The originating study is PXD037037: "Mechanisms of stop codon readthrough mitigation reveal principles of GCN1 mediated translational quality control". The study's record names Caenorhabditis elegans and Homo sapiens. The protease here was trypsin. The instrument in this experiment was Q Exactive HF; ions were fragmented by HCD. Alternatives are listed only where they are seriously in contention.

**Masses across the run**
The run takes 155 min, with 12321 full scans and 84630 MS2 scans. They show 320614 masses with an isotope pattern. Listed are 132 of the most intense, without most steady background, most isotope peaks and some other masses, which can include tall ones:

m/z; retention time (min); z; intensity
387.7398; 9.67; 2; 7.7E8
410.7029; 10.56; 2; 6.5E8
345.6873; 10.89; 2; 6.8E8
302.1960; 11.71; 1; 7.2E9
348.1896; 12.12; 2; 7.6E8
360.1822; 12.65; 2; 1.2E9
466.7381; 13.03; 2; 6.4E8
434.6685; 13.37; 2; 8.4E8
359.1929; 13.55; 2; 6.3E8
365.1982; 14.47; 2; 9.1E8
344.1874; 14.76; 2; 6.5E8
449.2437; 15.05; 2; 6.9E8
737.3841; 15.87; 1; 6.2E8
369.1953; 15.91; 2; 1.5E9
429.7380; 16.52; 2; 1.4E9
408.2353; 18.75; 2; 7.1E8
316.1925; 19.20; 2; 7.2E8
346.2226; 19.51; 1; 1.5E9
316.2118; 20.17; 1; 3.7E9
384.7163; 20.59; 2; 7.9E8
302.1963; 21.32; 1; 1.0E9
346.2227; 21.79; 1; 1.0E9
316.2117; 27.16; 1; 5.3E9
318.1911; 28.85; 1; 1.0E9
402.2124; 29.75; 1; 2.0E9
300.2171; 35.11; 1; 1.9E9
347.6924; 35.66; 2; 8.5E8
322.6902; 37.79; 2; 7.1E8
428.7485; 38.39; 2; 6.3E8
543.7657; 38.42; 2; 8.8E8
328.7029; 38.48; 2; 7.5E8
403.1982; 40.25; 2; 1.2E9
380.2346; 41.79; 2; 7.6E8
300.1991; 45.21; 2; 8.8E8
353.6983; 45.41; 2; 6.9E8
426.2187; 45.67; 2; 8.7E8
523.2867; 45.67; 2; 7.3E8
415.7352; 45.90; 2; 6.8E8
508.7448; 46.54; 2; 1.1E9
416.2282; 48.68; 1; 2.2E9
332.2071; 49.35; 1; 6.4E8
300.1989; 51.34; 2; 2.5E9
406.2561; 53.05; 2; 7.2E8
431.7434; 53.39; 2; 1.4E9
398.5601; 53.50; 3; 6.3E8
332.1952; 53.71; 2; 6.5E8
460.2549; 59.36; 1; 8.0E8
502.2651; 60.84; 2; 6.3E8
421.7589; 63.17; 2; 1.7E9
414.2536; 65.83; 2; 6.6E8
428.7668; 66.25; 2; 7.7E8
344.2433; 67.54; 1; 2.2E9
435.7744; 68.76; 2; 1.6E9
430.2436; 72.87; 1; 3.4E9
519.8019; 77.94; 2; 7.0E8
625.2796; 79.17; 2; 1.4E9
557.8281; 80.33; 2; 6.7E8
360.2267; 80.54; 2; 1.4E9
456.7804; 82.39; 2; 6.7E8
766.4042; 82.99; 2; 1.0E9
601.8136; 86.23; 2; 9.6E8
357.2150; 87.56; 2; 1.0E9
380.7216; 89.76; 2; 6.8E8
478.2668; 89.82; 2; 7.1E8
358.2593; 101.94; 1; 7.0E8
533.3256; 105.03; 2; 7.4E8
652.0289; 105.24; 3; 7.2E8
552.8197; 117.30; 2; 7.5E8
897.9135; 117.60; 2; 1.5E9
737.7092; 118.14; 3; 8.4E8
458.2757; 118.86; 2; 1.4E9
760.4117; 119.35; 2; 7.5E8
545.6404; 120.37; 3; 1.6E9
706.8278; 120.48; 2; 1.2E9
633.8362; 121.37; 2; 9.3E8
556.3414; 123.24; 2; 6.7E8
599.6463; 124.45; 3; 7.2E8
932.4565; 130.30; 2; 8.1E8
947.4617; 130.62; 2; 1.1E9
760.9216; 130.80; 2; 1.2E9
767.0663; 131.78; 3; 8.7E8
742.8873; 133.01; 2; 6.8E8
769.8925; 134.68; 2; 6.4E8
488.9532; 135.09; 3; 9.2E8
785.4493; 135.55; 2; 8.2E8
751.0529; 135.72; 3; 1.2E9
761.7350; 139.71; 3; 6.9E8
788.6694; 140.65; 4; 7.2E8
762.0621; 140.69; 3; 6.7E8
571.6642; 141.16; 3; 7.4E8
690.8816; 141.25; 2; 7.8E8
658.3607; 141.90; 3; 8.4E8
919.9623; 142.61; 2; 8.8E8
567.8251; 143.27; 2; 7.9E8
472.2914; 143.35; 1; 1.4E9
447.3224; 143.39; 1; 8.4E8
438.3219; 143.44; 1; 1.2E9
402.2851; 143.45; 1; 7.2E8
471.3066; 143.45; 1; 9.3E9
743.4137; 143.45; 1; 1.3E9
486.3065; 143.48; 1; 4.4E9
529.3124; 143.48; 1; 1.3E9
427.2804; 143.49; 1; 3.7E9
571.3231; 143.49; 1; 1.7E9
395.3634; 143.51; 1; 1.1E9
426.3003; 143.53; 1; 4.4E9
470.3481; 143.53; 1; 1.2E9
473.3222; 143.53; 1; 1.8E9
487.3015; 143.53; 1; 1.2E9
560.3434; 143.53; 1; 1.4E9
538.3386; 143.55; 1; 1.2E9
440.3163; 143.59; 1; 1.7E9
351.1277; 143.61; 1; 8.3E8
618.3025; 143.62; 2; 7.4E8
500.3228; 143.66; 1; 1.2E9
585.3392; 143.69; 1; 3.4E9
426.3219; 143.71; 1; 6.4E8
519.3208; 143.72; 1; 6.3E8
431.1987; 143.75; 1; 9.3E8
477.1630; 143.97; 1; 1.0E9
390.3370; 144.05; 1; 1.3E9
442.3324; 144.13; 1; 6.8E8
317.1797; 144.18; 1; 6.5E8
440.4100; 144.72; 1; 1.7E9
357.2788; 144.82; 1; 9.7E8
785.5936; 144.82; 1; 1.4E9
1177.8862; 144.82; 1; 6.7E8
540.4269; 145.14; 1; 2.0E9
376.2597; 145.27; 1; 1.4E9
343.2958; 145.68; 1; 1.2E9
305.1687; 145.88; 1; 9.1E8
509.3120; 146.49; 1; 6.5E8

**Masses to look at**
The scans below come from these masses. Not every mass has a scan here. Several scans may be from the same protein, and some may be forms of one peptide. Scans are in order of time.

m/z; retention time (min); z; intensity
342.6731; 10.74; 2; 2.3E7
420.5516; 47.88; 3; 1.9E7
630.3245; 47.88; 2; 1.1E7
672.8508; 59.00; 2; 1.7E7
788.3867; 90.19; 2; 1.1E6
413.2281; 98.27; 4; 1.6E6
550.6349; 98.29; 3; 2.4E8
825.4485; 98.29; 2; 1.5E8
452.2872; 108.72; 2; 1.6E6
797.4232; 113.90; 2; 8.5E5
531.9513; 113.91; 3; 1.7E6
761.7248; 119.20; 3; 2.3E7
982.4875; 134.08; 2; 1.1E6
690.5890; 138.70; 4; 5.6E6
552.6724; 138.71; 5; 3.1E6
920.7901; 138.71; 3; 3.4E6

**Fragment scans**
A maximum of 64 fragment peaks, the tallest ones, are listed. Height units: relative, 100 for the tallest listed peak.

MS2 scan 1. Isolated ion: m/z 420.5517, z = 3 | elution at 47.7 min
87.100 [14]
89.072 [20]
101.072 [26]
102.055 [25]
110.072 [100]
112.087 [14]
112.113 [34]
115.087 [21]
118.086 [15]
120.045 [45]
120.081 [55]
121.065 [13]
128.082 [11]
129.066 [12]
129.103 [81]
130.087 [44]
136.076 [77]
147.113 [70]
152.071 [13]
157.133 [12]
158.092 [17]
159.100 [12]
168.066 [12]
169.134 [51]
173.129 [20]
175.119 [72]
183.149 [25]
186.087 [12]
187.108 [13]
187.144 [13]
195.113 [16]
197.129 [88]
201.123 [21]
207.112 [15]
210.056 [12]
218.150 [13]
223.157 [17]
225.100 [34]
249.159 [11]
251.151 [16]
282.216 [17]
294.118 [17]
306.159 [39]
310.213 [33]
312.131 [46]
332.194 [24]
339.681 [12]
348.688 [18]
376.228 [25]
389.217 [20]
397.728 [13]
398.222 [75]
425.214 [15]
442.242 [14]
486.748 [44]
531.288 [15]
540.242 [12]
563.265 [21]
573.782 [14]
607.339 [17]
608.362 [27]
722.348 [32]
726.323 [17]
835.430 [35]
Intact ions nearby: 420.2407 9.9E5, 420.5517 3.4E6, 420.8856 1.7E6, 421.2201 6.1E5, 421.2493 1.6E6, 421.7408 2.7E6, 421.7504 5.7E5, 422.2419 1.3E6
Explained peaks: 147.113 [y1+]; 332.194 [y3+]; 722.348 [y6+]; 835.430 [y7+]; 486.748 [y8++]; 573.782 [y10++]; 201.123 [b2+]; 425.214 [b4+]; 129.103 [y1-H2O+]; 130.087 [y1-NH3+]; 442.242 [y4-H2O+]; 173.129 [a2+]; 294.118 [int SSH-H2O]; 312.131 [int SSH]; 101.072 [imm. Q]; 110.072 [imm. H]; 120.081 [imm. F]
Top candidate: LSSHIDFQGQK, 99%
From: Signal peptidase complex subunit 1 (spcs-1, O44953)

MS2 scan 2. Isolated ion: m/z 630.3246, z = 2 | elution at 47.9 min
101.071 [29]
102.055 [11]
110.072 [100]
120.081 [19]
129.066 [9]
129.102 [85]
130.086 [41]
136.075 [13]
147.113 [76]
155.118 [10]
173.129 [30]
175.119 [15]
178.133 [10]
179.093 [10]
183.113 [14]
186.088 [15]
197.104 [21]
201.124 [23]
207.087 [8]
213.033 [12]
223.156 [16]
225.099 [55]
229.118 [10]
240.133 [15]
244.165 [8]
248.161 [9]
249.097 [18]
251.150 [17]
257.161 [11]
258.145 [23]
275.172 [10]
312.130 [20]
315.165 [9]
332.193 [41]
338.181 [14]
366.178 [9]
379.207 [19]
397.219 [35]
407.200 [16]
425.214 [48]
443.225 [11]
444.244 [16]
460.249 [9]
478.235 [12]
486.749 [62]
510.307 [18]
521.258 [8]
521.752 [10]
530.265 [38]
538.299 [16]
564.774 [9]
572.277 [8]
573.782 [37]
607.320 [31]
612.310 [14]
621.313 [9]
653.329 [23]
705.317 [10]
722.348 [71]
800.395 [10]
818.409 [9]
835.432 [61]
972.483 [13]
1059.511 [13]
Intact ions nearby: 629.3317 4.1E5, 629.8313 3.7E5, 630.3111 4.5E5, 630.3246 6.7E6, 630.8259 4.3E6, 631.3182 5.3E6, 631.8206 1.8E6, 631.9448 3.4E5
Same neutral mass as scan 1, in a different charge state and at about the same time. The peaks in common include that scan's b2+, b4+, y1+, y3+, y6+, y7+, y8++ and y10++.
Explained peaks: 147.113 [y1+]; 275.172 [y2+]; 332.193 [y3+]; 460.249 [y4+]; 607.320 [y5+]; 722.348 [y6+]; 835.432 [y7+]; 972.483 [y8+]; 486.749 [y8++]; 530.265 [y9++]; 573.782 [y10++]; 201.124 [b2+]; 425.214 [b4+]; 538.299 [b5+]; 653.329 [b6+]; 800.395 [b7+]; 129.102 [y1-H2O+]; 130.086 [y1-NH3+]; 257.161 [y2-H2O+]; 258.145 [y2-NH3+]; 315.165 [y3-NH3+]; 443.225 [y4-NH3+]; 705.317 [y6-NH3+]; 818.409 [y7-NH3+]; 478.235 [y8-NH3++]; 521.258 [y9-H2O++]; 521.752 [y9-NH3++]; 564.774 [y10-H2O++]; 183.113 [b2-H2O+]; 407.200 [b4-H2O+]; 173.129 [a2+]; 397.219 [a4+]; 510.307 [a5+]; 621.313 [parent-H2O++]; 186.088 [int QG]; 197.104 [int SH-CO]; 207.087 [int SH-H2O]; 223.156 [int HI-CO]; 225.099 [int SH]; 229.118 [int ID]; 251.150 [int HI]; 312.130 [int SSH]; 338.181 [int SHI]; 366.178 [int HID]; 101.071 [imm. Q]; 110.072 [imm. H]; 120.081 [imm. F]
Top candidate: LSSHIDFQGQK, 99%
From: Signal peptidase complex subunit 1 (spcs-1, O44953)

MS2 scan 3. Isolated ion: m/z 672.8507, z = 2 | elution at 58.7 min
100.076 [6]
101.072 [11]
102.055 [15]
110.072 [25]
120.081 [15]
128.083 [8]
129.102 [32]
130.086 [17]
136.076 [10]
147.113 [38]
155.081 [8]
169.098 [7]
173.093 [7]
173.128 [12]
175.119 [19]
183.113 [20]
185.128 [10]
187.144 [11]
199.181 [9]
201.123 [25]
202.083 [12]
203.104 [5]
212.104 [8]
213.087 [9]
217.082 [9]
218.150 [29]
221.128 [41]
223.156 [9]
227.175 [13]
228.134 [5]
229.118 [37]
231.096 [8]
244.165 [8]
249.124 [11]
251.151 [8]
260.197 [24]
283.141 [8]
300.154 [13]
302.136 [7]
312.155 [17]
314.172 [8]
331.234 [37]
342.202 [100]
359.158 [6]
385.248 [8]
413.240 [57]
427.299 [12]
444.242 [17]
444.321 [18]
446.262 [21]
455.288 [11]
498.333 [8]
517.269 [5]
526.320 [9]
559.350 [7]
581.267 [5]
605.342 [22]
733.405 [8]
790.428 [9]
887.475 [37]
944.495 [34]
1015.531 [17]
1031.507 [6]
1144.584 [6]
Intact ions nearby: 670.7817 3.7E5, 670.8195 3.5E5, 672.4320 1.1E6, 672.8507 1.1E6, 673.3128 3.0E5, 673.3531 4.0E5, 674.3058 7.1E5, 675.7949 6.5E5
Explained peaks: 605.342 [y5+]; 733.405 [y7+]; 790.428 [y8+]; 887.475 [y9+]; 444.242 [y9++]; 944.495 [y10+]; 1015.531 [y11+]; 1144.584 [y12+]; 201.123 [b2+]; 183.113 [b2-H2O+]; 312.155 [b3-H2O+]; 173.128 [a2+]; 212.104 [int GPG]; 283.141 [int AGPG]; 302.136 [int TEA]; 359.158 [int TEAG]; 102.055 [imm. E]; 136.076 [imm. Y]
Top candidate: VTEAGPGGAPVYRA, 99%
From: Plectin/eS10 N-terminal domain-containing protein (rps-10, O01869)

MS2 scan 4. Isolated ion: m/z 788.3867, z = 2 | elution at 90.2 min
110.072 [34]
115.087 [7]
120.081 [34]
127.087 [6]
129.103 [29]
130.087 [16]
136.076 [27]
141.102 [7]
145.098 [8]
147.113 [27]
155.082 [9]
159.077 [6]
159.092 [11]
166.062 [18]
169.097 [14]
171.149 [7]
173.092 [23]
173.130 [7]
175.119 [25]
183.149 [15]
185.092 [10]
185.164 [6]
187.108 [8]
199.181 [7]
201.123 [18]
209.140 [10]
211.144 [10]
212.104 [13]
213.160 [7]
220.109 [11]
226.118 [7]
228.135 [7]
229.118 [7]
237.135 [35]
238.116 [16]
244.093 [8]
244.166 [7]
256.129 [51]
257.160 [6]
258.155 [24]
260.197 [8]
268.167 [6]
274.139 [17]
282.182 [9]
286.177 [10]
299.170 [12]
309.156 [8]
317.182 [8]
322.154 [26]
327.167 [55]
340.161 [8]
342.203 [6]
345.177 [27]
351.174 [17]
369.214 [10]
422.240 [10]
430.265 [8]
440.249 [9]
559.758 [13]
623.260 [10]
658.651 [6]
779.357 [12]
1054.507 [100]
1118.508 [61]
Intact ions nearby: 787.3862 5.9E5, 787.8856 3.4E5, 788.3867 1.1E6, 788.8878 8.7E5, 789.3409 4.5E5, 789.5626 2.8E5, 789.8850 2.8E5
Explained peaks: 175.119 [y1+]; 322.154 [y2+]; 623.260 [y4+]; 779.357 [y6+]; 1118.508 [y9+]; 559.758 [y9++]; 173.092 [b2+]; 274.139 [b3+]; 345.177 [b4+]; 258.155 [y2-CH4SO+]; 1054.507 [y9-CH4SO+]; 155.082 [b2-H2O+]; 256.129 [b3-H2O+]; 327.167 [b4-H2O+]; 440.249 [b5-H2O+]; 145.098 [a2+]; 317.182 [a4+]; 268.167 [int TAL-H2O]; 282.182 [int ALP]; 286.177 [int TAL]; 340.161 [int PNQ]; 159.092 [imm. W]
Top candidate: ATTALPNQGVWDM[Oxidation]R, 99%
From: Protein argonaute-1 (alg-2, O16720)

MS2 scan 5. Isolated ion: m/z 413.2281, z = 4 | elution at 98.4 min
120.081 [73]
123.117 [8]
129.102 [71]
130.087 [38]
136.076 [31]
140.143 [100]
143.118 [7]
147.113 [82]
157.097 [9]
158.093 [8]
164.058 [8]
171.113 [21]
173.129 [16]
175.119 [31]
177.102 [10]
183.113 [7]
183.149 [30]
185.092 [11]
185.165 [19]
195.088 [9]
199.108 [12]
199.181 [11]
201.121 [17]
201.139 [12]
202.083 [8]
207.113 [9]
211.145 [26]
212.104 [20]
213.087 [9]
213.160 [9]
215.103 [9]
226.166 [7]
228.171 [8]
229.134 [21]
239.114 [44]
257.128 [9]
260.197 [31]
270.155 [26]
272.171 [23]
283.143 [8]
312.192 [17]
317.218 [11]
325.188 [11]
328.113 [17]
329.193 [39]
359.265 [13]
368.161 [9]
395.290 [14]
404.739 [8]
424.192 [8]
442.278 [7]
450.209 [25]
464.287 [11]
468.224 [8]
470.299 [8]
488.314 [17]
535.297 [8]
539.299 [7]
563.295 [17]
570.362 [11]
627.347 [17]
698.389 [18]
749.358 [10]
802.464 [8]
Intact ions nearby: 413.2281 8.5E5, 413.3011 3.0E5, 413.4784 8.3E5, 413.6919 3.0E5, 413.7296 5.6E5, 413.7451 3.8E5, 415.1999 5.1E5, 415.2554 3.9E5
Explained peaks: 147.113 [y1+]; 260.197 [y2+]; 359.265 [y3+]; 488.314 [y4+]; 802.464 [y7+]; 239.114 [b2+]; 450.209 [b4+]; 563.295 [b5+]; 749.358 [b7+]; 129.102 [y1-H2O+]; 130.087 [y1-NH3+]; 470.299 [y4-H2O+]; 535.297 [y10-H2O++]; 325.188 [int PNI]
Top candidate: THPNIEGVSNLEVIK, 99%
From: Plectin/eS10 N-terminal domain-containing protein (rps-10, O01869)

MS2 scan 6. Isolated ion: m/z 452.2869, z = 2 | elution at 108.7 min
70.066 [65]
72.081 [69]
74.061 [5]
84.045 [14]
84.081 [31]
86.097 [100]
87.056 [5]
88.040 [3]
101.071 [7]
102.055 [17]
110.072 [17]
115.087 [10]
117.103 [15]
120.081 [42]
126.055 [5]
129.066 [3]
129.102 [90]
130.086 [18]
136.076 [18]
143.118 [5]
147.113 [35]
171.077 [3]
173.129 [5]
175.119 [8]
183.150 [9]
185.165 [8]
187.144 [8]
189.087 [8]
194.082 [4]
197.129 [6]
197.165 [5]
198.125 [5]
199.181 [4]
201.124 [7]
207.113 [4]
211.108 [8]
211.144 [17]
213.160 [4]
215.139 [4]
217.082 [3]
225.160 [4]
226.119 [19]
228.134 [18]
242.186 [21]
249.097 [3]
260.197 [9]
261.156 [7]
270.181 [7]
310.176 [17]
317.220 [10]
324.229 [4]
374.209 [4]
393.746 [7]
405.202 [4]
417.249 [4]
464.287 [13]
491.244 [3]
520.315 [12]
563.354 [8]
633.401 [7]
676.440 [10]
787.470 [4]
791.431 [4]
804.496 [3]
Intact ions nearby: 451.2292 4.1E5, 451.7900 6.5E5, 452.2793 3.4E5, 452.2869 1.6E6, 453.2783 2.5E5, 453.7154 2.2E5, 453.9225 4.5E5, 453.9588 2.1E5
Explained peaks: 147.113 [y1+]; 260.197 [y2+]; 317.220 [y3+]; 464.287 [y4+]; 563.354 [y5+]; 676.440 [y6+]; 804.496 [y7+]; 228.134 [b2+]; 129.102 [y1-H2O+]; 130.086 [y1-NH3+]; 242.186 [y2-H2O+]; 787.470 [y7-NH3+]; 211.108 [b2-NH3+]; 417.249 [int IVFG]; 72.081 [imm. V]; 84.045 [imm. Q-NH3]; 84.081 [imm. K-NH3]; 86.097 [imm. L/I]; 101.071 [imm. Q]; 120.081 [imm. F]
Top candidate: VQIVFGIK, 99%
From: C2H2-type domain-containing protein (gsox-1, Q19991)

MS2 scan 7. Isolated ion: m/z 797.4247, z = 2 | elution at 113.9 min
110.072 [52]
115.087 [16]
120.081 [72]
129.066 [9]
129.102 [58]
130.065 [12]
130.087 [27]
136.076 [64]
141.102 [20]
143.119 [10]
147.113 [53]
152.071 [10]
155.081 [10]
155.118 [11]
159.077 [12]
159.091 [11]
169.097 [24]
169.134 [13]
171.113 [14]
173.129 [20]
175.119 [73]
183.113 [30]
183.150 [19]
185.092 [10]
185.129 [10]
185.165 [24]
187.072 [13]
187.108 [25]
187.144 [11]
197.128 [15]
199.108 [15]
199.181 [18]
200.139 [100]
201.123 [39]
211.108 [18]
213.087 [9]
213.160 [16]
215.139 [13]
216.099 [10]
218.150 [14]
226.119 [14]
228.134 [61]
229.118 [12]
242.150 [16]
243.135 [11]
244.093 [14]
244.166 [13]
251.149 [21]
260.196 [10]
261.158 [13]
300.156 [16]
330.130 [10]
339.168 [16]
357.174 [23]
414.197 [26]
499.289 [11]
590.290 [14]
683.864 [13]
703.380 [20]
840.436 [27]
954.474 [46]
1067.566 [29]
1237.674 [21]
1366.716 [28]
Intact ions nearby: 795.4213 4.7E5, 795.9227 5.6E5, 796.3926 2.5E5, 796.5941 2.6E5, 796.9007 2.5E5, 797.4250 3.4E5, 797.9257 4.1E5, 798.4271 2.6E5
Explained peaks: 175.119 [y1+]; 590.290 [y5+]; 703.380 [y6+]; 840.436 [y7+]; 954.474 [y8+]; 1067.566 [y9+]; 1237.674 [y11+]; 1366.716 [y12+]; 683.864 [y12++]; 228.134 [b2+]; 357.174 [b3+]; 414.197 [b4+]; 211.108 [b2-NH3+]; 339.168 [b3-H2O+]; 200.139 [a2+]; 300.156 [int IEG]; 110.072 [imm. H]
Top candidate: NIEGLINHLNSVDR, 99%
From: Mediator of RNA polymerase II transcription subunit 8 (mdt-8, Q9U1W2)

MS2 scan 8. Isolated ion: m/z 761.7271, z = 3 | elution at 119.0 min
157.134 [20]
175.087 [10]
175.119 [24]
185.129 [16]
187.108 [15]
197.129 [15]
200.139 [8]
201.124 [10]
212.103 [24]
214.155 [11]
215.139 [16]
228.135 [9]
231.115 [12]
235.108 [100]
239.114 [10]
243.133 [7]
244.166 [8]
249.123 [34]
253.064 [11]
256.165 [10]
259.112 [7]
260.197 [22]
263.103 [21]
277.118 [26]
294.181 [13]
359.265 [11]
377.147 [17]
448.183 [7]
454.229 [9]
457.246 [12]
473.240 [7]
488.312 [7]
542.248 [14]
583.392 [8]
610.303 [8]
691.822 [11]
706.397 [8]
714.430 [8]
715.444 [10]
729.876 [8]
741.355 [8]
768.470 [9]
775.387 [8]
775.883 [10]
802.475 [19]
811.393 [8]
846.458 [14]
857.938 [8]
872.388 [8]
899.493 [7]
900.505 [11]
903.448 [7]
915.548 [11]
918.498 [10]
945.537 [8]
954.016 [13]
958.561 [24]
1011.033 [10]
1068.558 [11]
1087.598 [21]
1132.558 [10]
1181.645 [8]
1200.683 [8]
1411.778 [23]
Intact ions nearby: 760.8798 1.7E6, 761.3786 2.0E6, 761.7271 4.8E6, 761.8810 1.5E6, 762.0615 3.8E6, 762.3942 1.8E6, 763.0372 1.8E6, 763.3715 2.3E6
Relative to scan 5, this peptide measures about 633.28 Da heavier. The peaks in common include scan 5's y2+, y3+, y4+ and y7+. Shifted by that mass: scan 5's b2+ to 872.388 (b7+ here).
Explained peaks: 260.197 [y2+]; 359.265 [y3+]; 488.312 [y4+]; 715.444 [y6+]; 802.475 [y7+]; 958.561 [y9+]; 1087.598 [y10+]; 1200.683 [y11+]; 1411.778 [y13+]; 706.397 [y13++]; 918.498 [y16++]; 954.016 [y17++]; 1011.033 [y18++]; 263.103 [b2+]; 377.147 [b3+]; 448.183 [b4+]; 872.388 [b7+]; 542.248 [b9++]; 691.822 [b12++]; 741.355 [b13++]; 235.108 [a2+]; 187.108 [int VS]; 200.139 [int NI-CO]; 212.103 [int PN]; 215.139 [int IE-CO]; 228.135 [int NI]; 239.114 [int TH]; 243.133 [int IE]; 454.229 [int PNIE]
Top candidate: DFNAK[Carboxymethyl]THPNIEGVSNLEVIK, 70%
From: Plectin/eS10 N-terminal domain-containing protein (rps-10, O01869), if the peptide is right

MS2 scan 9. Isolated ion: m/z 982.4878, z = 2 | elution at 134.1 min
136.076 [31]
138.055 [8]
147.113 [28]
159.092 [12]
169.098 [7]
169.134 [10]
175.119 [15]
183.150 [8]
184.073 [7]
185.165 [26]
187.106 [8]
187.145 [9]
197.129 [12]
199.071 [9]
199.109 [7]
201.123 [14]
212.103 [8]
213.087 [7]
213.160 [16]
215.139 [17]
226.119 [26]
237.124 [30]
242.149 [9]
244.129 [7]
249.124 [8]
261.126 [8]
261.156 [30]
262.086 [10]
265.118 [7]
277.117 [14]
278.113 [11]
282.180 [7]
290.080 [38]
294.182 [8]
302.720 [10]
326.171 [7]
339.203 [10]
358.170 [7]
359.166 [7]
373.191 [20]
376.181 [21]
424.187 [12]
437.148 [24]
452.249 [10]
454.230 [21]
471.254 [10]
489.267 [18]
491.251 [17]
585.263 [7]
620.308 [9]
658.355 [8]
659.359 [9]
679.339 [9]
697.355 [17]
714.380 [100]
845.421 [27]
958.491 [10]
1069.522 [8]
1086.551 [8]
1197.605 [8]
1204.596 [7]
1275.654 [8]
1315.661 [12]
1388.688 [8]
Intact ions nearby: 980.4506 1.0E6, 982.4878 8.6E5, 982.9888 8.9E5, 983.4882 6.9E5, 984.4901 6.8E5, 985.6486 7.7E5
Explained peaks: 147.113 [y1+]; 261.156 [y2+]; 376.181 [y3+]; 489.267 [y4+]; 714.380 [y6+]; 845.421 [y7+]; 958.491 [y8+]; 1086.551 [y9+]; 1315.661 [y11+]; 213.160 [b2+]; 373.191 [b3+]; 244.129 [y2-NH3+]; 358.170 [y3-H2O+]; 471.254 [y4-H2O+]; 697.355 [y6-NH3+]; 1069.522 [y9-NH3+]; 1197.605 [y10-NH3+]; 185.165 [a2+]; 226.119 [int PQ]; 242.149 [int QI]; 249.124 [int FT]; 262.086 [int C[Carbamidomethyl]E-CO]; 277.117 [int EF]; 290.080 [int C[Carbamidomethyl]E]; 339.203 [int PQI]; 437.148 [int C[Carbamidomethyl]EF]; 454.230 [int PQID]
Top candidate: LVC[Carbamidomethyl]EFTQQIMPQIDNK, 99%
From: DOMON domain-containing protein (CELE_Y57G11A.4, O18222)

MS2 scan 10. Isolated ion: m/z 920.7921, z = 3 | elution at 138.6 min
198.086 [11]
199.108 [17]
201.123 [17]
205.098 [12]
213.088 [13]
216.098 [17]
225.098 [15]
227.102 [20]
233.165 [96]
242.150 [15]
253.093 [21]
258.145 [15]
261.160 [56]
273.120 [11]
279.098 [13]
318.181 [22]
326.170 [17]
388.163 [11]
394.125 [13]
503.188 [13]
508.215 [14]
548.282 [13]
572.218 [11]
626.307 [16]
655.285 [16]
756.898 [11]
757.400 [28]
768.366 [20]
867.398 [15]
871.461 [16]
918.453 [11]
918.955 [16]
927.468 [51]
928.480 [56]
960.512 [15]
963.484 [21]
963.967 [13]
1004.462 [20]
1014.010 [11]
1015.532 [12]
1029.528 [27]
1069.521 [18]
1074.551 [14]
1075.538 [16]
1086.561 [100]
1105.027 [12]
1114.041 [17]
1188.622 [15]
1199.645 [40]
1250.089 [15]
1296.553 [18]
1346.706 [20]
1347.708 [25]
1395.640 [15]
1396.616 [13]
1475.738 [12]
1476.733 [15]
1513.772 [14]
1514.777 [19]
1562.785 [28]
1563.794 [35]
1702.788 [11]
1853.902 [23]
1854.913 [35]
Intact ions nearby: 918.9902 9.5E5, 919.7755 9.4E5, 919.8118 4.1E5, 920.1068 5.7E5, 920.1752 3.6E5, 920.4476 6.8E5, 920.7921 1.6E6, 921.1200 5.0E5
Explained peaks: 548.282 [y4+]; 867.398 [y7+]; 1004.462 [y8+]; 1296.553 [y10+]; 1395.640 [y11+]; 1702.788 [y14+]; 388.163 [b3+]; 503.188 [b4+]; 626.307 [b11++]; 258.145 [y2-NH3+]; 963.484 [y16-H2O++]; 963.967 [y16-NH3++]; 572.218 [b5-H2O+]; 1346.706 [b12-H2O+]; 1347.708 [b12-H2O+ 13C]
Top candidate: YSHDSIIQIGHLVYEHGFDC[Carbamidomethyl]LQK selected as M+1, 90%
From: DUF19 domain-containing protein (CELE_F53H4.2, Q93778)

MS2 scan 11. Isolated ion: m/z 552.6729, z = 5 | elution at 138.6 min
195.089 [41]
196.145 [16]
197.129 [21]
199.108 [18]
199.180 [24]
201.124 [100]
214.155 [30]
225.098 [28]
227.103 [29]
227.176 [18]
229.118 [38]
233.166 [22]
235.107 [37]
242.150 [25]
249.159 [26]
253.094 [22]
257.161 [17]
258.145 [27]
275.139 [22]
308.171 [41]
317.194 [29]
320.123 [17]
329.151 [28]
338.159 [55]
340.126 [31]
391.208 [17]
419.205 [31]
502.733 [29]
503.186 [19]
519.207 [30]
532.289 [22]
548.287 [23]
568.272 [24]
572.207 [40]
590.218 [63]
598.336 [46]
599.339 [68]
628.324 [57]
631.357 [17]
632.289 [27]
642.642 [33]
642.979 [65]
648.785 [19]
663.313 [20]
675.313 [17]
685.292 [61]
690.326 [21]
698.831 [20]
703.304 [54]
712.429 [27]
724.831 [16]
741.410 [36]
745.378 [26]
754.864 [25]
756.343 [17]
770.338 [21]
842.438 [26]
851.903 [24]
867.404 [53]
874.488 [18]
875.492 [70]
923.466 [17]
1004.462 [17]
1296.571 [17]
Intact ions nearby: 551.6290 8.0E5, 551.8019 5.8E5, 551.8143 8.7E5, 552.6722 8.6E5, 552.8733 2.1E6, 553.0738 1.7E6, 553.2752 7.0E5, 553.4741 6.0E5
Explained peaks: 548.287 [y4+]; 663.313 [y5+]; 867.404 [y7+]; 1004.462 [y8+]; 502.733 [y8++]; 1296.571 [y10+]; 648.785 [y10++]; 754.864 [y12++]; 851.903 [y14++]; 568.272 [y14+++]; 503.186 [b4+]; 590.218 [b5+]; 703.304 [b6+]; 257.161 [y2-H2O+]; 258.145 [y2-NH3+]; 572.207 [b5-H2O+]; 685.292 [b6-H2O+]; 675.313 [a6+]; 308.171 [int IGH]; 320.123 [int GFD]; 340.126 [int SHD]
Top candidate: YSHDSIIQIGHLVYEHGFDC[Carbamidomethyl]LQK, 90%
From: DUF19 domain-containing protein (CELE_F53H4.2, Q93778)

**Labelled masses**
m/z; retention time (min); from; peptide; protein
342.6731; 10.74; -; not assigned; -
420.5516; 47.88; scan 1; LSSHIDFQGQK; spcs-1
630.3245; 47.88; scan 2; LSSHIDFQGQK; spcs-1
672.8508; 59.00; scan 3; VTEAGPGGAPVYRA; rps-10
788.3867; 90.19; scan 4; ATTALPNQGVWDM[Oxidation]R; alg-2
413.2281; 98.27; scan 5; THPNIEGVSNLEVIK; rps-10
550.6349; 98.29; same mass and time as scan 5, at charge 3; THPNIEGVSNLEVIK; rps-10
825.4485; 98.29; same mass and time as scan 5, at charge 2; THPNIEGVSNLEVIK; rps-10
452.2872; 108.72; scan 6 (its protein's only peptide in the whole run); VQIVFGIK; gsox-1 (rests on one peptide)
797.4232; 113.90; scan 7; NIEGLINHLNSVDR; mdt-8
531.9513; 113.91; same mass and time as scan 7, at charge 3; NIEGLINHLNSVDR; mdt-8
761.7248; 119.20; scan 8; DFNAK[Carboxymethyl]THPNIEGVSNLEVIK (uncertain); rps-10, if the peptide is right
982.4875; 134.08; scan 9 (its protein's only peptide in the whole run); LVC[Carbamidomethyl]EFTQQIMPQIDNK; DOMON domain-containing protein (O18222) (rests on one peptide)
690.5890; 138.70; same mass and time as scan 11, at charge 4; YSHDSIIQIGHLVYEHGFDC[Carbamidomethyl]LQK; DUF19 domain-containing protein (Q93778)
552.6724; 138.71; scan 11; YSHDSIIQIGHLVYEHGFDC[Carbamidomethyl]LQK; DUF19 domain-containing protein (Q93778)
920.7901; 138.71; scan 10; YSHDSIIQIGHLVYEHGFDC[Carbamidomethyl]LQK selected as M+1; DUF19 domain-containing protein (Q93778)

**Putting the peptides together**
- Scans 3 and 5: 2 peptides of Plectin/eS10 N-terminal domain-containing protein (rps-10, O01869). These scans cover residues 31-45 and 126-139 of its 149 residues. Scan 8 may belong here too.